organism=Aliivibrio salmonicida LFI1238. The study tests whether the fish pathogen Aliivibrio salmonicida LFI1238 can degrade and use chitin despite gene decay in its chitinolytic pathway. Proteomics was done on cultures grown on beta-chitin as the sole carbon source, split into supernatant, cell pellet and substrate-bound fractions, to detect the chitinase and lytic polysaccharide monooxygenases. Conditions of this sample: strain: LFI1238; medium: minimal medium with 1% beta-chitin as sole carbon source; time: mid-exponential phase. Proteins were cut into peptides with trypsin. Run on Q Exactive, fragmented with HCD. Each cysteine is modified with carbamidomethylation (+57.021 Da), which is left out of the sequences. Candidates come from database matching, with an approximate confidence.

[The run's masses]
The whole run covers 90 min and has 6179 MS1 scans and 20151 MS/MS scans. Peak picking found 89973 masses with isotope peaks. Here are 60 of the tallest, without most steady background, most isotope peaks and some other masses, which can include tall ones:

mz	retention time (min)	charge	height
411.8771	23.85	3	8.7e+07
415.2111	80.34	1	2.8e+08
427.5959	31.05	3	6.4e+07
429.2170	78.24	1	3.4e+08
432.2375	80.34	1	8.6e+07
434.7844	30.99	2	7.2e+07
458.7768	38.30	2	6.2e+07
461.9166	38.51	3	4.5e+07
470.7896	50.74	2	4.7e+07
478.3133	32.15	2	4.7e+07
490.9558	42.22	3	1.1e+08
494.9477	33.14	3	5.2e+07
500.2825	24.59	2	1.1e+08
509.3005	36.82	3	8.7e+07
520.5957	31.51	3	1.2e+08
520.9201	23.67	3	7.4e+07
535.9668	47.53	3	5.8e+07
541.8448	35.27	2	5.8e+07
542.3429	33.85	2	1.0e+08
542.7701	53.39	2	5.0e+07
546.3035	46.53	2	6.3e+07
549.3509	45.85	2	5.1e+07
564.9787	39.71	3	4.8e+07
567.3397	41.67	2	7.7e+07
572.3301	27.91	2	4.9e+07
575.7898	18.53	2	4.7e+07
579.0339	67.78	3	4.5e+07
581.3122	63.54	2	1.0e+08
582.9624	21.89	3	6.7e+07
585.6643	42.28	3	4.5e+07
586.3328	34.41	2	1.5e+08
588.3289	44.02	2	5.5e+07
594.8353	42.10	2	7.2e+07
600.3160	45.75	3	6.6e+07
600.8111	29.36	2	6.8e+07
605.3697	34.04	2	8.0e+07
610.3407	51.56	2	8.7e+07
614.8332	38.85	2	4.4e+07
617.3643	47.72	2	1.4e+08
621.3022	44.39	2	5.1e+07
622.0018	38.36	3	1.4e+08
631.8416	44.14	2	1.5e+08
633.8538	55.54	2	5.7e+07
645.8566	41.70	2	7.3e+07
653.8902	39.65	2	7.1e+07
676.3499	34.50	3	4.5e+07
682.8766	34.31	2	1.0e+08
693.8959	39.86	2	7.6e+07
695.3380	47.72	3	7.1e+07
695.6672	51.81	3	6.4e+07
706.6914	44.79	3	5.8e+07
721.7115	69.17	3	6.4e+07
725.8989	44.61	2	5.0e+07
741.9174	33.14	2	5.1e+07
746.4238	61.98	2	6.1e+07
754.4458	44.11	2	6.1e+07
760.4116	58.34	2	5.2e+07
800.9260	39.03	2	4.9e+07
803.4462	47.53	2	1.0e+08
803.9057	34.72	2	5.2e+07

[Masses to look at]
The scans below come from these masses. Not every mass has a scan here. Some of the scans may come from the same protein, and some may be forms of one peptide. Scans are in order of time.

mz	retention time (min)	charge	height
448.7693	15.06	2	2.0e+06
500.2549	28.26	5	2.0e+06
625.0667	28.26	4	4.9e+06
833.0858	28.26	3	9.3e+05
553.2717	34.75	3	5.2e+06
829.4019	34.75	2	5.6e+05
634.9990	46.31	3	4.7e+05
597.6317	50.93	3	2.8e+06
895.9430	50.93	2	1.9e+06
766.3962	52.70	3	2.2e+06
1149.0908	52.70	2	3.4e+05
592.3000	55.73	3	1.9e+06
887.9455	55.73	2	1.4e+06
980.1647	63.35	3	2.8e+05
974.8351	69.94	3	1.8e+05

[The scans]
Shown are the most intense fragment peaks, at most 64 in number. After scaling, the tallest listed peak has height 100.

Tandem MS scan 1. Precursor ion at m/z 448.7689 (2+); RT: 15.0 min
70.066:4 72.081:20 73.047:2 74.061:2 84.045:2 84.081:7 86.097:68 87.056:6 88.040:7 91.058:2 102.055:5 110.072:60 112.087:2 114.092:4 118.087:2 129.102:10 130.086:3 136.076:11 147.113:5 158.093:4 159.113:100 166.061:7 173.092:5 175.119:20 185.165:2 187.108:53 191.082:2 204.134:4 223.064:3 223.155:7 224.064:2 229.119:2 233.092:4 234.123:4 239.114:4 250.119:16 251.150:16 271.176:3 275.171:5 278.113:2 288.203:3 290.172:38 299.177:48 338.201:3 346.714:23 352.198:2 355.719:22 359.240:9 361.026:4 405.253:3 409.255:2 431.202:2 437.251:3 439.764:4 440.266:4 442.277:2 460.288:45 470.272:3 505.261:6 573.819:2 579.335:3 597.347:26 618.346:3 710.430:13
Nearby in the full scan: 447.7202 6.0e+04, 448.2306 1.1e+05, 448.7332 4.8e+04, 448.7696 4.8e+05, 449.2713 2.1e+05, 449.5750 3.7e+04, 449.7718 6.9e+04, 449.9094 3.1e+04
Sequences that fit:
  SVLHTALR [very strong, 99%]
Matched peaks: 72.081: V immonium; 74.061: T immonium; 86.097: L/I immonium; 110.072: H immonium; 112.087: R-NH3 immonium; 158.093: y1-NH3+; 159.113: a2+; 173.092: int(TA); 175.119: y1+; 187.108: b2+; 223.155: int(LH-CO); 239.114: int(HT); 251.150: int(LH); 271.176: y2-NH3+; 288.203: y2+; 290.172: y5-H2O++; 299.177: y5++; 346.714: y6-H2O++; 352.198: int(LHT); 355.719: y6++; 359.240: y3+; 405.253: y7++; 409.255: a4+; 437.251: b4+; 439.764: prec-H2O++; 442.277: y4-H2O+; 460.288: y4+; 579.335: y5-H2O+; 597.347: y5+; 710.430: y6+

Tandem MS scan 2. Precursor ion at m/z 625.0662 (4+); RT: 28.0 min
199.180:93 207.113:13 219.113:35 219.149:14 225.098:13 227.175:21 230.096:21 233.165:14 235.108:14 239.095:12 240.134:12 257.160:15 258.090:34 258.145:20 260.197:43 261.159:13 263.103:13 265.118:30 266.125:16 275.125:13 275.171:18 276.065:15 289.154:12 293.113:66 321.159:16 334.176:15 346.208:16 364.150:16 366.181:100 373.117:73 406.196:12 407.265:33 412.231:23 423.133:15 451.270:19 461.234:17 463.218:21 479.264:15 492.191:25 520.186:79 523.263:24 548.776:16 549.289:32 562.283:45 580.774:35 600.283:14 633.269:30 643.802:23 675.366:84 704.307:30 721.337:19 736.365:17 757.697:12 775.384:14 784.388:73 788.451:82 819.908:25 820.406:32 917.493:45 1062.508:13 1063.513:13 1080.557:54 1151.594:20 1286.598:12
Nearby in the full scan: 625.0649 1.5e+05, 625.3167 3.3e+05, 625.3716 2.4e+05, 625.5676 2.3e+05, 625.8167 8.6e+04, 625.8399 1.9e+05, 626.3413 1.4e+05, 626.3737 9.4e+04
Sequences that fit:
  LIPCDFIAPAISHNQVGDHHQK [very strong, 99%]
Matched peaks: 199.180: a2+; 227.175: b2+; 240.134: int(APA); 257.160: y2-H2O+; 258.145: y2-NH3+; 275.171: y2+; 373.117: int(PCD); 412.231: y3+; 423.133: int(CDF); 520.186: int(PCDF); 523.263: y14+++; 549.289: y4+; 600.283: y10++; 633.269: int(PCDFI); 643.802: y11++; 704.307: y6-NH3+; 721.337: y6+; 757.697: y20+++; 784.388: y14++; 819.908: y15++; 820.406: y7+; 1062.508: y9+; 1063.513: y9+ isotope; 1080.557: b10-H2O+; 1286.598: y11+

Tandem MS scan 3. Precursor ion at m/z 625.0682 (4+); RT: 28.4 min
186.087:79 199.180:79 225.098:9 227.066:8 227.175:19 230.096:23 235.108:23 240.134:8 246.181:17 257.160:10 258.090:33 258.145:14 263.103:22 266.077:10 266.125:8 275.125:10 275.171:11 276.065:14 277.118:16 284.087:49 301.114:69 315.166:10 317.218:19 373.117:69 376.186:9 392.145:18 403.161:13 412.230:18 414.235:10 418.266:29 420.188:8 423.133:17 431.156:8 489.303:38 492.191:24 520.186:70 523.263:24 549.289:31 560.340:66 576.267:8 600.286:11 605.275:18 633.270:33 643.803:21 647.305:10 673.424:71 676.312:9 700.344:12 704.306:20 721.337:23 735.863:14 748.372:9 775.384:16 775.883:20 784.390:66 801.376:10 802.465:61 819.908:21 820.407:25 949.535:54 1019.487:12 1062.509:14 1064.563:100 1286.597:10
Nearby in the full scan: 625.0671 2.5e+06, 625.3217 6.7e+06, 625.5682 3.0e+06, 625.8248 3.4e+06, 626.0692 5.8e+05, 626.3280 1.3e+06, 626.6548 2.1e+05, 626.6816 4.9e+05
Same precursor as scan 2 and at about the same time. Shared peaks include that scan's y7+, y9+, y10++, y11+, y11++, y14++, y14+++ and y15++.
Sequences that fit:
  LIPCDFIAPAISHNQVGDHHQK [very strong, 99%]
Matched peaks: 199.180: a2+; 227.175: b2+; 240.134: int(APA); 257.160: y2-H2O+; 258.145: y2-NH3+; 275.171: y2+; 373.117: int(PCD); 376.186: int(DFI); 412.230: y3+; 423.133: int(CDF); 520.186: int(PCDF); 523.263: y14+++; 549.289: y4+; 600.286: y10++; 633.270: int(PCDFI); 643.803: y11++; 700.344: y12++; 704.306: y6-NH3+; 721.337: y6+; 735.863: y13++; 775.883: y14-NH3++; 784.390: y14++; 819.908: y15++; 820.407: y7+; 1062.509: y9+; 1286.597: y11+

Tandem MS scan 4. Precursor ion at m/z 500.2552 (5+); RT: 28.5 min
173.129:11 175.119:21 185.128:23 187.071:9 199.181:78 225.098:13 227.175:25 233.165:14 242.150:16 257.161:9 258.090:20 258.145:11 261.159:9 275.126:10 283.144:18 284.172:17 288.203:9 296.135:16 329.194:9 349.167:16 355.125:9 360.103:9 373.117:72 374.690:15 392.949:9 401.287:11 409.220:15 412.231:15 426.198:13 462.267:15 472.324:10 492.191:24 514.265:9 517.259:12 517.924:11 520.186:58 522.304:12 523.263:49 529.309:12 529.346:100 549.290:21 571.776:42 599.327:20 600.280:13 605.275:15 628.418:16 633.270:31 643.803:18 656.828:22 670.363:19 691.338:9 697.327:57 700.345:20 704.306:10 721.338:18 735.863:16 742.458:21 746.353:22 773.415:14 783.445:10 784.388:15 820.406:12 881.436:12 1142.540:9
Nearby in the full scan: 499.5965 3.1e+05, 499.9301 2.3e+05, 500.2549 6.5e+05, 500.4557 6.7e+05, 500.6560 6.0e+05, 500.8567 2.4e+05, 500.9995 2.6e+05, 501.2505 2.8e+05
Same neutral mass as scan 2, in a different charge state and at about the same time. Recurring here: that scan's b2+, y3+, y4+, y6+, y7+, y11++, y14++ and y14+++.
Sequences that fit:
  LIPCDFIAPAISHNQVGDHHQK [very strong, 99%]
Matched peaks: 199.181: a2+; 227.175: b2+; 257.161: y2-H2O+; 258.145: y2-NH3+; 373.117: int(PCD); 409.220: int(AISH); 412.231: y3+; 520.186: int(PCDF); 523.263: y14+++; 549.290: y4+; 633.270: int(PCDFI); 643.803: y11++; 691.338: y12-H2O++; 700.345: y12++; 704.306: y6-NH3+; 721.338: y6+; 735.863: y13++; 746.353: b6+; 784.388: y14++; 820.406: y7+

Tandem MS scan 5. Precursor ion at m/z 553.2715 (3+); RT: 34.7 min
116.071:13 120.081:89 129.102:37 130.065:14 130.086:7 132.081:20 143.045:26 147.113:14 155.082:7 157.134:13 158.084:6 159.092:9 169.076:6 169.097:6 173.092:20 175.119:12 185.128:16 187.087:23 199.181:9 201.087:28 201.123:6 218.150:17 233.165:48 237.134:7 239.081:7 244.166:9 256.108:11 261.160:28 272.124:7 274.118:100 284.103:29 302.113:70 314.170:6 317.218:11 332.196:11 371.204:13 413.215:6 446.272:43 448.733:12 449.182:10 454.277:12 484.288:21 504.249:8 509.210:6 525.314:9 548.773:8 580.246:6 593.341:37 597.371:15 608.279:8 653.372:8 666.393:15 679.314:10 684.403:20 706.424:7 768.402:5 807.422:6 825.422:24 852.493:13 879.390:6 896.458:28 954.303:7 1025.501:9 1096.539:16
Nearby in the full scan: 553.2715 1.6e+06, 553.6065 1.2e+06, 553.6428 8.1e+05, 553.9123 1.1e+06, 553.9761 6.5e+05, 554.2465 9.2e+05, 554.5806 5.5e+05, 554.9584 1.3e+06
Sequences that fit:
  DWFLAEAGDQAHVAK [very strong, 99%]
Matched peaks: 120.081: F immonium; 129.102: y1-H2O+; 130.086: y1-NH3+; 147.113: y1+; 157.134: int(LA-CO); 159.092: W immonium; 173.092: int(AE-CO); 185.128: int(LA); 201.087: int(AE); 201.123: y2-NH3+; 218.150: y2+; 233.165: int(FL-CO); 237.134: int(HV); 261.160: int(FL); 272.124: int(AEA); 274.118: a2+; 284.103: b2-H2O+; 302.113: b2+; 314.170: int(LAE); 317.218: y3+; 332.196: int(FLA); 413.215: y8++; 448.733: y9++; 449.182: b3+; 454.277: y4+; 504.249: y10-H2O++; 525.314: y5+; 548.773: y11++; 653.372: y6+; 768.402: y7+; 825.422: y8+; 896.458: y9+; 1025.501: y10+; 1096.539: y11+

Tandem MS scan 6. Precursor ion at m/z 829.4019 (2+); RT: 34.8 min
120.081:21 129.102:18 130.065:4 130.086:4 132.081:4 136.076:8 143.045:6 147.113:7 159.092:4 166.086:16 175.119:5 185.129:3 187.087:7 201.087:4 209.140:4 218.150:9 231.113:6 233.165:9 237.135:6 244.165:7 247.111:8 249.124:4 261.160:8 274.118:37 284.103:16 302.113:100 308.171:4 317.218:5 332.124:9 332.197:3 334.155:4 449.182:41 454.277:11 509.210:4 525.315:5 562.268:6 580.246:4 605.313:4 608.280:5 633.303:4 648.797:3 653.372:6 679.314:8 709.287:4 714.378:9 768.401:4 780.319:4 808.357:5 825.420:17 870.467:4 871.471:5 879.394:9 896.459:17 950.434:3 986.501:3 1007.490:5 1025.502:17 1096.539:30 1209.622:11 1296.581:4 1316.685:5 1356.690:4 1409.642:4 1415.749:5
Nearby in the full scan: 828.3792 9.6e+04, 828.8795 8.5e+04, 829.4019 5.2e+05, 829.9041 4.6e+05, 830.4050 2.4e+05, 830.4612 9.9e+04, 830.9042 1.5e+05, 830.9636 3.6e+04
The same neutral mass as scan 5, at another charge and at about the same time. Recurring here: that scan's y4+, y5+, y6+, y7+, y8+, y9+, y10+ and y11+.
Sequences that fit:
  DWFLAEAGDQAHVAK [very strong, 99%]
Matched peaks: 120.081: F immonium; 129.102: y1-H2O+; 130.086: y1-NH3+; 147.113: y1+; 159.092: W immonium; 185.129: int(LA); 201.087: int(AE); 209.140: int(HV-CO); 218.150: y2+; 233.165: int(FL-CO); 237.135: int(HV); 261.160: int(FL); 274.118: a2+; 284.103: b2-H2O+; 302.113: b2+; 308.171: int(AHV); 317.218: y3+; 332.197: int(FLA); 334.155: int(WF); 449.182: b3+; 454.277: y4+; 525.315: y5+; 562.268: b4+; 605.313: y12++; 633.303: b5+; 653.372: y6+; 768.401: y7+; 825.420: y8+; 896.459: y9+; 1007.490: y10-H2O+; 1025.502: y10+; 1096.539: y11+; 1209.622: y12+; 1356.690: y13+

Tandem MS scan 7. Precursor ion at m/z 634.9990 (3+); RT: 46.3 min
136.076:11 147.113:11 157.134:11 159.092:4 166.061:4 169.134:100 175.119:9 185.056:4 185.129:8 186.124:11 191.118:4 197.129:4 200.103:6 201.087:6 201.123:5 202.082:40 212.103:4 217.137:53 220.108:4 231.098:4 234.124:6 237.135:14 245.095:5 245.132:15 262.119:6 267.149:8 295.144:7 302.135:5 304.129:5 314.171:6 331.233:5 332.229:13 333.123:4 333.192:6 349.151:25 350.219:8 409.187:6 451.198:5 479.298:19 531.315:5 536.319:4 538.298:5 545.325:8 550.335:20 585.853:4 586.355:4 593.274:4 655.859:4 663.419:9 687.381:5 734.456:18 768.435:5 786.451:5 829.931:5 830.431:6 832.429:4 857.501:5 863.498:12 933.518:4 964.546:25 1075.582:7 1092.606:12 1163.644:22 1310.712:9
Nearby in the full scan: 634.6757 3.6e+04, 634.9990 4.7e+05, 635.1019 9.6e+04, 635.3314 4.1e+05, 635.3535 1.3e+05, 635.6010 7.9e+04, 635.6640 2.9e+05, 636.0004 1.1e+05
Sequences that fit:
  LMSNFFAQTEALAFGKK [very strong, 99%]
Matched peaks: 147.113: y1+; 217.137: a2+; 245.132: b2+; 302.135: int(TEA); 314.171: int(EAL); 332.229: y3+; 333.123: int(MSN); 333.192: int(FGK); 349.151: int(SNF); 409.187: int(NFF); 479.298: y4+; 538.298: y10-NH3++; 550.335: y5+; 593.274: b5+; 655.859: y12++; 663.419: y6+; 734.456: y7+; 829.931: y15++; 830.431: y15++ isotope; 863.498: y8+; 964.546: y9+; 1075.582: y10-NH3+; 1092.606: y10+; 1163.644: y11+; 1310.712: y12+

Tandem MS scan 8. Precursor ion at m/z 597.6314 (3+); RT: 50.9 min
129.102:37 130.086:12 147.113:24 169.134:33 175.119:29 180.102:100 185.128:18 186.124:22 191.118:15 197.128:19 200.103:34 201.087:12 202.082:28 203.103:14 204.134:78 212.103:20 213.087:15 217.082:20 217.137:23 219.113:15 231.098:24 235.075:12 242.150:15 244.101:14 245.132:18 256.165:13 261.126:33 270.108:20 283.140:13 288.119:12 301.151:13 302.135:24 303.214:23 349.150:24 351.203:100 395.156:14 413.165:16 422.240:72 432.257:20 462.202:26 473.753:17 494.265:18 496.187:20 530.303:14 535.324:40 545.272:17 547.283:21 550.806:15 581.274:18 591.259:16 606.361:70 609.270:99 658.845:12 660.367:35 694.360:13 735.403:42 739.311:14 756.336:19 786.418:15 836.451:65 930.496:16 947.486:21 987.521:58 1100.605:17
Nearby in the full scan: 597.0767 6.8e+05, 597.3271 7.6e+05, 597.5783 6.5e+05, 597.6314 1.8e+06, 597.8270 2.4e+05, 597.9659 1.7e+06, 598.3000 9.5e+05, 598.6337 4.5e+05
Sequences that fit:
  LM[Oxidation]SNFFAQTEALAFGK [very strong, 99%]
Matched peaks: 129.102: y1-H2O+; 130.086: y1-NH3+; 147.113: y1+; 185.128: int(AL); 186.124: y2-H2O+; 191.118: int(FA-CO); 197.128: b2-CH4SO+; 200.103: int(AQ); 201.087: int(EA); 202.082: int(SN); 203.103: int(TE-CO); 204.134: y2+; 213.087: int(TE-H2O); 219.113: int(FA); 231.098: int(TE); 235.075: int(M[Oxidation]S); 256.165: int(ALA); 261.126: b2+; 283.140: int(AQT-H2O); 301.151: int(AQT); 302.135: int(TEA); 349.150: int(SNF); 351.203: y3+; 422.240: y4+; 462.202: b4+; 473.753: y9-H2O++; 496.187: int(M[Oxidation]SNF); 535.324: y5+; 545.272: b5-CH4SO+; 581.274: a5+; 591.259: b5-H2O+; 606.361: y6+; 609.270: b5+; 735.403: y7+; 739.311: b6-NH3+; 756.336: b6+; 836.451: y8+; 947.486: y9-NH3+

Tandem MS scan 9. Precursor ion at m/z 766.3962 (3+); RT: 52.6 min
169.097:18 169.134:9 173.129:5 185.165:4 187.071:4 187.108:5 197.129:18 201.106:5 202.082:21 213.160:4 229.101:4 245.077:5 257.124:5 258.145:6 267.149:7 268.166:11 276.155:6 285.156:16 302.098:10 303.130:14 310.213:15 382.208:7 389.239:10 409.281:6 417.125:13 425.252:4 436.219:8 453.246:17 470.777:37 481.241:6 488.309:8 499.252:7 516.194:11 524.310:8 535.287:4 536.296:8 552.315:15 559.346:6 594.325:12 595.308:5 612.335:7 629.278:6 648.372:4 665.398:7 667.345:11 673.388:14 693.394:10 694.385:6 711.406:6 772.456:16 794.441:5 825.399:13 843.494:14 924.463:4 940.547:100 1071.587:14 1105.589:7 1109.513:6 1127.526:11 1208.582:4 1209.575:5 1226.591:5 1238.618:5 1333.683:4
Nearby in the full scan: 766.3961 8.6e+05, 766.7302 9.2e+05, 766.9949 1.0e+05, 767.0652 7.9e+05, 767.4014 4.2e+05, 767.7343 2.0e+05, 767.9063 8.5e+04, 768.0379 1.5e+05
Sequences that fit:
  SNTPVIVDGEDVMPAVNAVLEK [very strong, 99%]
Matched peaks: 169.097: int(PA); 169.134: int(PV-CO); 185.165: int(VI-CO); 187.071: int(GE); 197.129: int(PV); 201.106: int(MP-CO); 202.082: b2+; 213.160: int(VI); 229.101: int(MP); 245.077: int(ED); 258.145: y2-H2O+; 268.166: int(PAV); 276.155: y2+; 285.156: int(AVN); 302.098: int(DGE); 303.130: b3+; 310.213: int(PVI); 382.208: int(PAVN); 389.239: y3+; 409.281: int(PVIV); 417.125: int(DGED); 453.246: int(PAVNA); 470.777: y9++; 481.241: b5-H2O+; 488.309: y4+; 499.252: b5+; 524.310: int(PVIVD); 536.296: y10++; 552.315: int(PAVNAV); 559.346: y5+; 594.325: b6-H2O+; 595.308: b6-NH3+; 612.335: b6+; 673.388: y6+; 693.394: b7-H2O+; 711.406: b7+; 772.456: y7+; 843.494: y8+; 940.547: y9+; 1071.587: y10+; 1109.513: b11-H2O+; 1127.526: b11+; 1208.582: b12-H2O+; 1209.575: b12-NH3+; 1226.591: b12+

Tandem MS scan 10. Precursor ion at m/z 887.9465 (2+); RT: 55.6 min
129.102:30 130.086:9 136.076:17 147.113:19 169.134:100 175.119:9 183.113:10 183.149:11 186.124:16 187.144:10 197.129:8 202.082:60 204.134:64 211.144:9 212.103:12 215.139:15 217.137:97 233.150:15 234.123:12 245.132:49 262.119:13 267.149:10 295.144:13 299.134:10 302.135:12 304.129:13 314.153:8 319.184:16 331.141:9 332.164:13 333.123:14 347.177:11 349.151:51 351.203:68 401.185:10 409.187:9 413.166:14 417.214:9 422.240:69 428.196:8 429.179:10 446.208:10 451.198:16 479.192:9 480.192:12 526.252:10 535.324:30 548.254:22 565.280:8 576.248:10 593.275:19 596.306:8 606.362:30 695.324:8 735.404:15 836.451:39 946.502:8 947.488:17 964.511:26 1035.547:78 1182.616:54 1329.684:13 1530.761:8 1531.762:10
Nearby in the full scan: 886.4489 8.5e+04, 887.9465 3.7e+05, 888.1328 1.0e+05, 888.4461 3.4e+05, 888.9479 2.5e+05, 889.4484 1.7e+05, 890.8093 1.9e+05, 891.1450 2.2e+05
Relative to scan 8, the neutral mass is about 15.99 Da lighter. The peaks in common include that scan's y1+, y2+, y3+, y4+, y5+, y6+, y7+ and y8+. Moved by the same mass: that scan's b2+ to 245.132, b4+ to 446.208, b5+ to 593.275.
Sequences that fit:
  LMSNFFAQTEALAFGK [very strong, 99%]
Matched peaks: 129.102: y1-H2O+; 130.086: y1-NH3+; 147.113: y1+; 186.124: y2-H2O+; 202.082: int(SN); 204.134: y2+; 217.137: a2+; 234.123: int(NF-CO); 245.132: b2+; 262.119: int(NF); 267.149: int(FF-CO); 295.144: int(FF); 302.135: int(TEA); 314.153: b3-H2O+; 331.141: int(SNF-H2O); 332.164: b3+; 333.123: int(MSN); 349.151: int(SNF); 351.203: y3+; 409.187: int(NFF); 422.240: y4+; 428.196: b4-H2O+; 429.179: b4-NH3+; 446.208: b4+; 480.192: int(MSNF); 535.324: y5+; 565.280: a5+; 576.248: b5-NH3+; 593.275: b5+; 606.362: y6+; 735.404: y7+; 836.451: y8+; 946.502: y9-H2O+; 947.488: y9-NH3+; 964.511: y9+; 1035.547: y10+; 1182.616: y11+; 1329.684: y12+; 1530.761: y14+; 1531.762: y14+ isotope

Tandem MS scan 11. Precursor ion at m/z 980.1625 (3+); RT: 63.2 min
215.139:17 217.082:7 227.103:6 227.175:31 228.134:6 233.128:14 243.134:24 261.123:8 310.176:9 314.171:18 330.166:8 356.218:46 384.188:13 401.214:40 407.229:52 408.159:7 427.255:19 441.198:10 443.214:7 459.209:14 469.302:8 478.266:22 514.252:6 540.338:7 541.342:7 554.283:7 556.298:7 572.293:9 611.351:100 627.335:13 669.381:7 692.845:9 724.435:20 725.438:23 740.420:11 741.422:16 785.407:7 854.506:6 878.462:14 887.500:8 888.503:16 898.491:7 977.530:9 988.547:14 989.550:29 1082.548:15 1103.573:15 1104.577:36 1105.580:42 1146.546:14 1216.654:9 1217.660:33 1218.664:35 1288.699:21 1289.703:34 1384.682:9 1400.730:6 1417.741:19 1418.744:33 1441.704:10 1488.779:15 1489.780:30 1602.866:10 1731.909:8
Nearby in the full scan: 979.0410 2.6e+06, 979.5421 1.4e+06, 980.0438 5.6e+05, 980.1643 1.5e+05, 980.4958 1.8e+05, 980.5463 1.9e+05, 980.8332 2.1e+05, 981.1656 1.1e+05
Sequences that fit:
  EITDIVNIGIGGSDLGPYM[Oxidation]VSEALAPYK [strong, 90%]
Matched peaks: 215.139: a2+; 228.134: int(GIG); 243.134: b2+; 310.176: y2+; 314.171: int(EAL); 330.166: int(ITD); 407.229: y3+; 408.159: int(PYM[Oxidation]); 441.198: b4-H2O+; 459.209: b4+; 478.266: y4+; 554.283: b5-H2O+; 572.293: b5+; 692.845: y12++; 785.407: b7+; 878.462: y8+; 898.491: b8+; 977.530: y9+; 1441.704: y13+

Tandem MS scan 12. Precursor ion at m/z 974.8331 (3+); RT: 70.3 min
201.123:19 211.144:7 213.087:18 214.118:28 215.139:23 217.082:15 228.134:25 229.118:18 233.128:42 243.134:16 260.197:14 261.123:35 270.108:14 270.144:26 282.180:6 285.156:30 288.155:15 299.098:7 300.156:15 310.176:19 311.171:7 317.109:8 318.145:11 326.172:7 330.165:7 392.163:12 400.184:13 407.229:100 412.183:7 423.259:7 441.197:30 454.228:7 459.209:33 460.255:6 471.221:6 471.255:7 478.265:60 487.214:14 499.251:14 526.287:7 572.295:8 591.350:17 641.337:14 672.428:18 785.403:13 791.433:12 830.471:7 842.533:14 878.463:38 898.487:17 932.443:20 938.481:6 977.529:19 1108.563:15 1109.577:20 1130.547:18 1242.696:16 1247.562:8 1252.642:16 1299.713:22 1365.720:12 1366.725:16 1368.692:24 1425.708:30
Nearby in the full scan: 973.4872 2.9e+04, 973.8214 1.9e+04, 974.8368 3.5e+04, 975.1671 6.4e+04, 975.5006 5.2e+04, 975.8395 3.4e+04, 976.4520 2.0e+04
Relative to scan 11, this peptide measures about 15.99 Da lighter. The peaks in common include scan 11's b5+, b7+, b8+, y2+, y3+, y4+, y8+ and y9+. Shifted by that mass: that scan's y13+ to 1425.708.
Sequences that fit:
  EITDIVNIGIGGSDLGPYMVSEALAPYK [very strong, 99%]
Matched peaks: 201.123: int(DI-CO); 214.118: int(VN); 215.139: a2+; 217.082: int(TD); 228.134: int(NI); 229.118: int(DI); 233.128: int(PY-CO); 243.134: b2+; 261.123: int(PY); 282.180: int(LAP); 285.156: int(NIG); 310.176: y2+; 317.109: int(GGSD); 318.145: int(GPY); 326.172: b3-H2O+; 330.165: int(ITD); 392.163: int(PYM); 407.229: y3+; 441.197: b4-H2O+; 459.209: b4+; 460.255: y4-H2O+; 478.265: y4+; 572.295: b5+; 591.350: y5+; 785.403: b7+; 791.433: y7+; 878.463: y8+; 898.487: b8+; 938.481: b9-NH3+; 977.529: y9+; 1108.563: y10+; 1252.642: b13-NH3+; 1368.692: y12+; 1425.708: y13+

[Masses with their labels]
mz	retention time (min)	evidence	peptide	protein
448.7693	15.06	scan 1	SVLHTALR	pgi
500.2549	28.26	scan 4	LIPCDFIAPAISHNQVGDHHQK	pgi
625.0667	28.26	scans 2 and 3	LIPCDFIAPAISHNQVGDHHQK	pgi
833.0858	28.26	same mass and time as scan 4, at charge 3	LIPCDFIAPAISHNQVGDHHQK	pgi
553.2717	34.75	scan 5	DWFLAEAGDQAHVAK	pgi
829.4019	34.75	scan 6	DWFLAEAGDQAHVAK	pgi
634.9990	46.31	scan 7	LMSNFFAQTEALAFGKK	pgi
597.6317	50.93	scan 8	LM[Oxidation]SNFFAQTEALAFGK	pgi
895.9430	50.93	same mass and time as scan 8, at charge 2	LM[Oxidation]SNFFAQTEALAFGK	pgi
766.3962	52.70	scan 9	SNTPVIVDGEDVMPAVNAVLEK	pgi
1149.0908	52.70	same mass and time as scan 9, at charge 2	SNTPVIVDGEDVMPAVNAVLEK	pgi
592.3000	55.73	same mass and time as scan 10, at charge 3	LMSNFFAQTEALAFGK	pgi
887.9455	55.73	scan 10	LMSNFFAQTEALAFGK	pgi
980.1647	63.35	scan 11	EITDIVNIGIGGSDLGPYM[Oxidation]VSEALAPYK	pgi
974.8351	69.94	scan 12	EITDIVNIGIGGSDLGPYMVSEALAPYK	pgi

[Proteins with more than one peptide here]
- Scans 1, 2, 3, 4, 5, 6, 7, 8, 9, 10, 11 and 12: 7 peptides of Glucose-6-phosphate isomerase (pgi, B6ELK8). These scans cover residues 96-103, 106-127, 147-174, 225-239 and 399-437 of its 550 residues.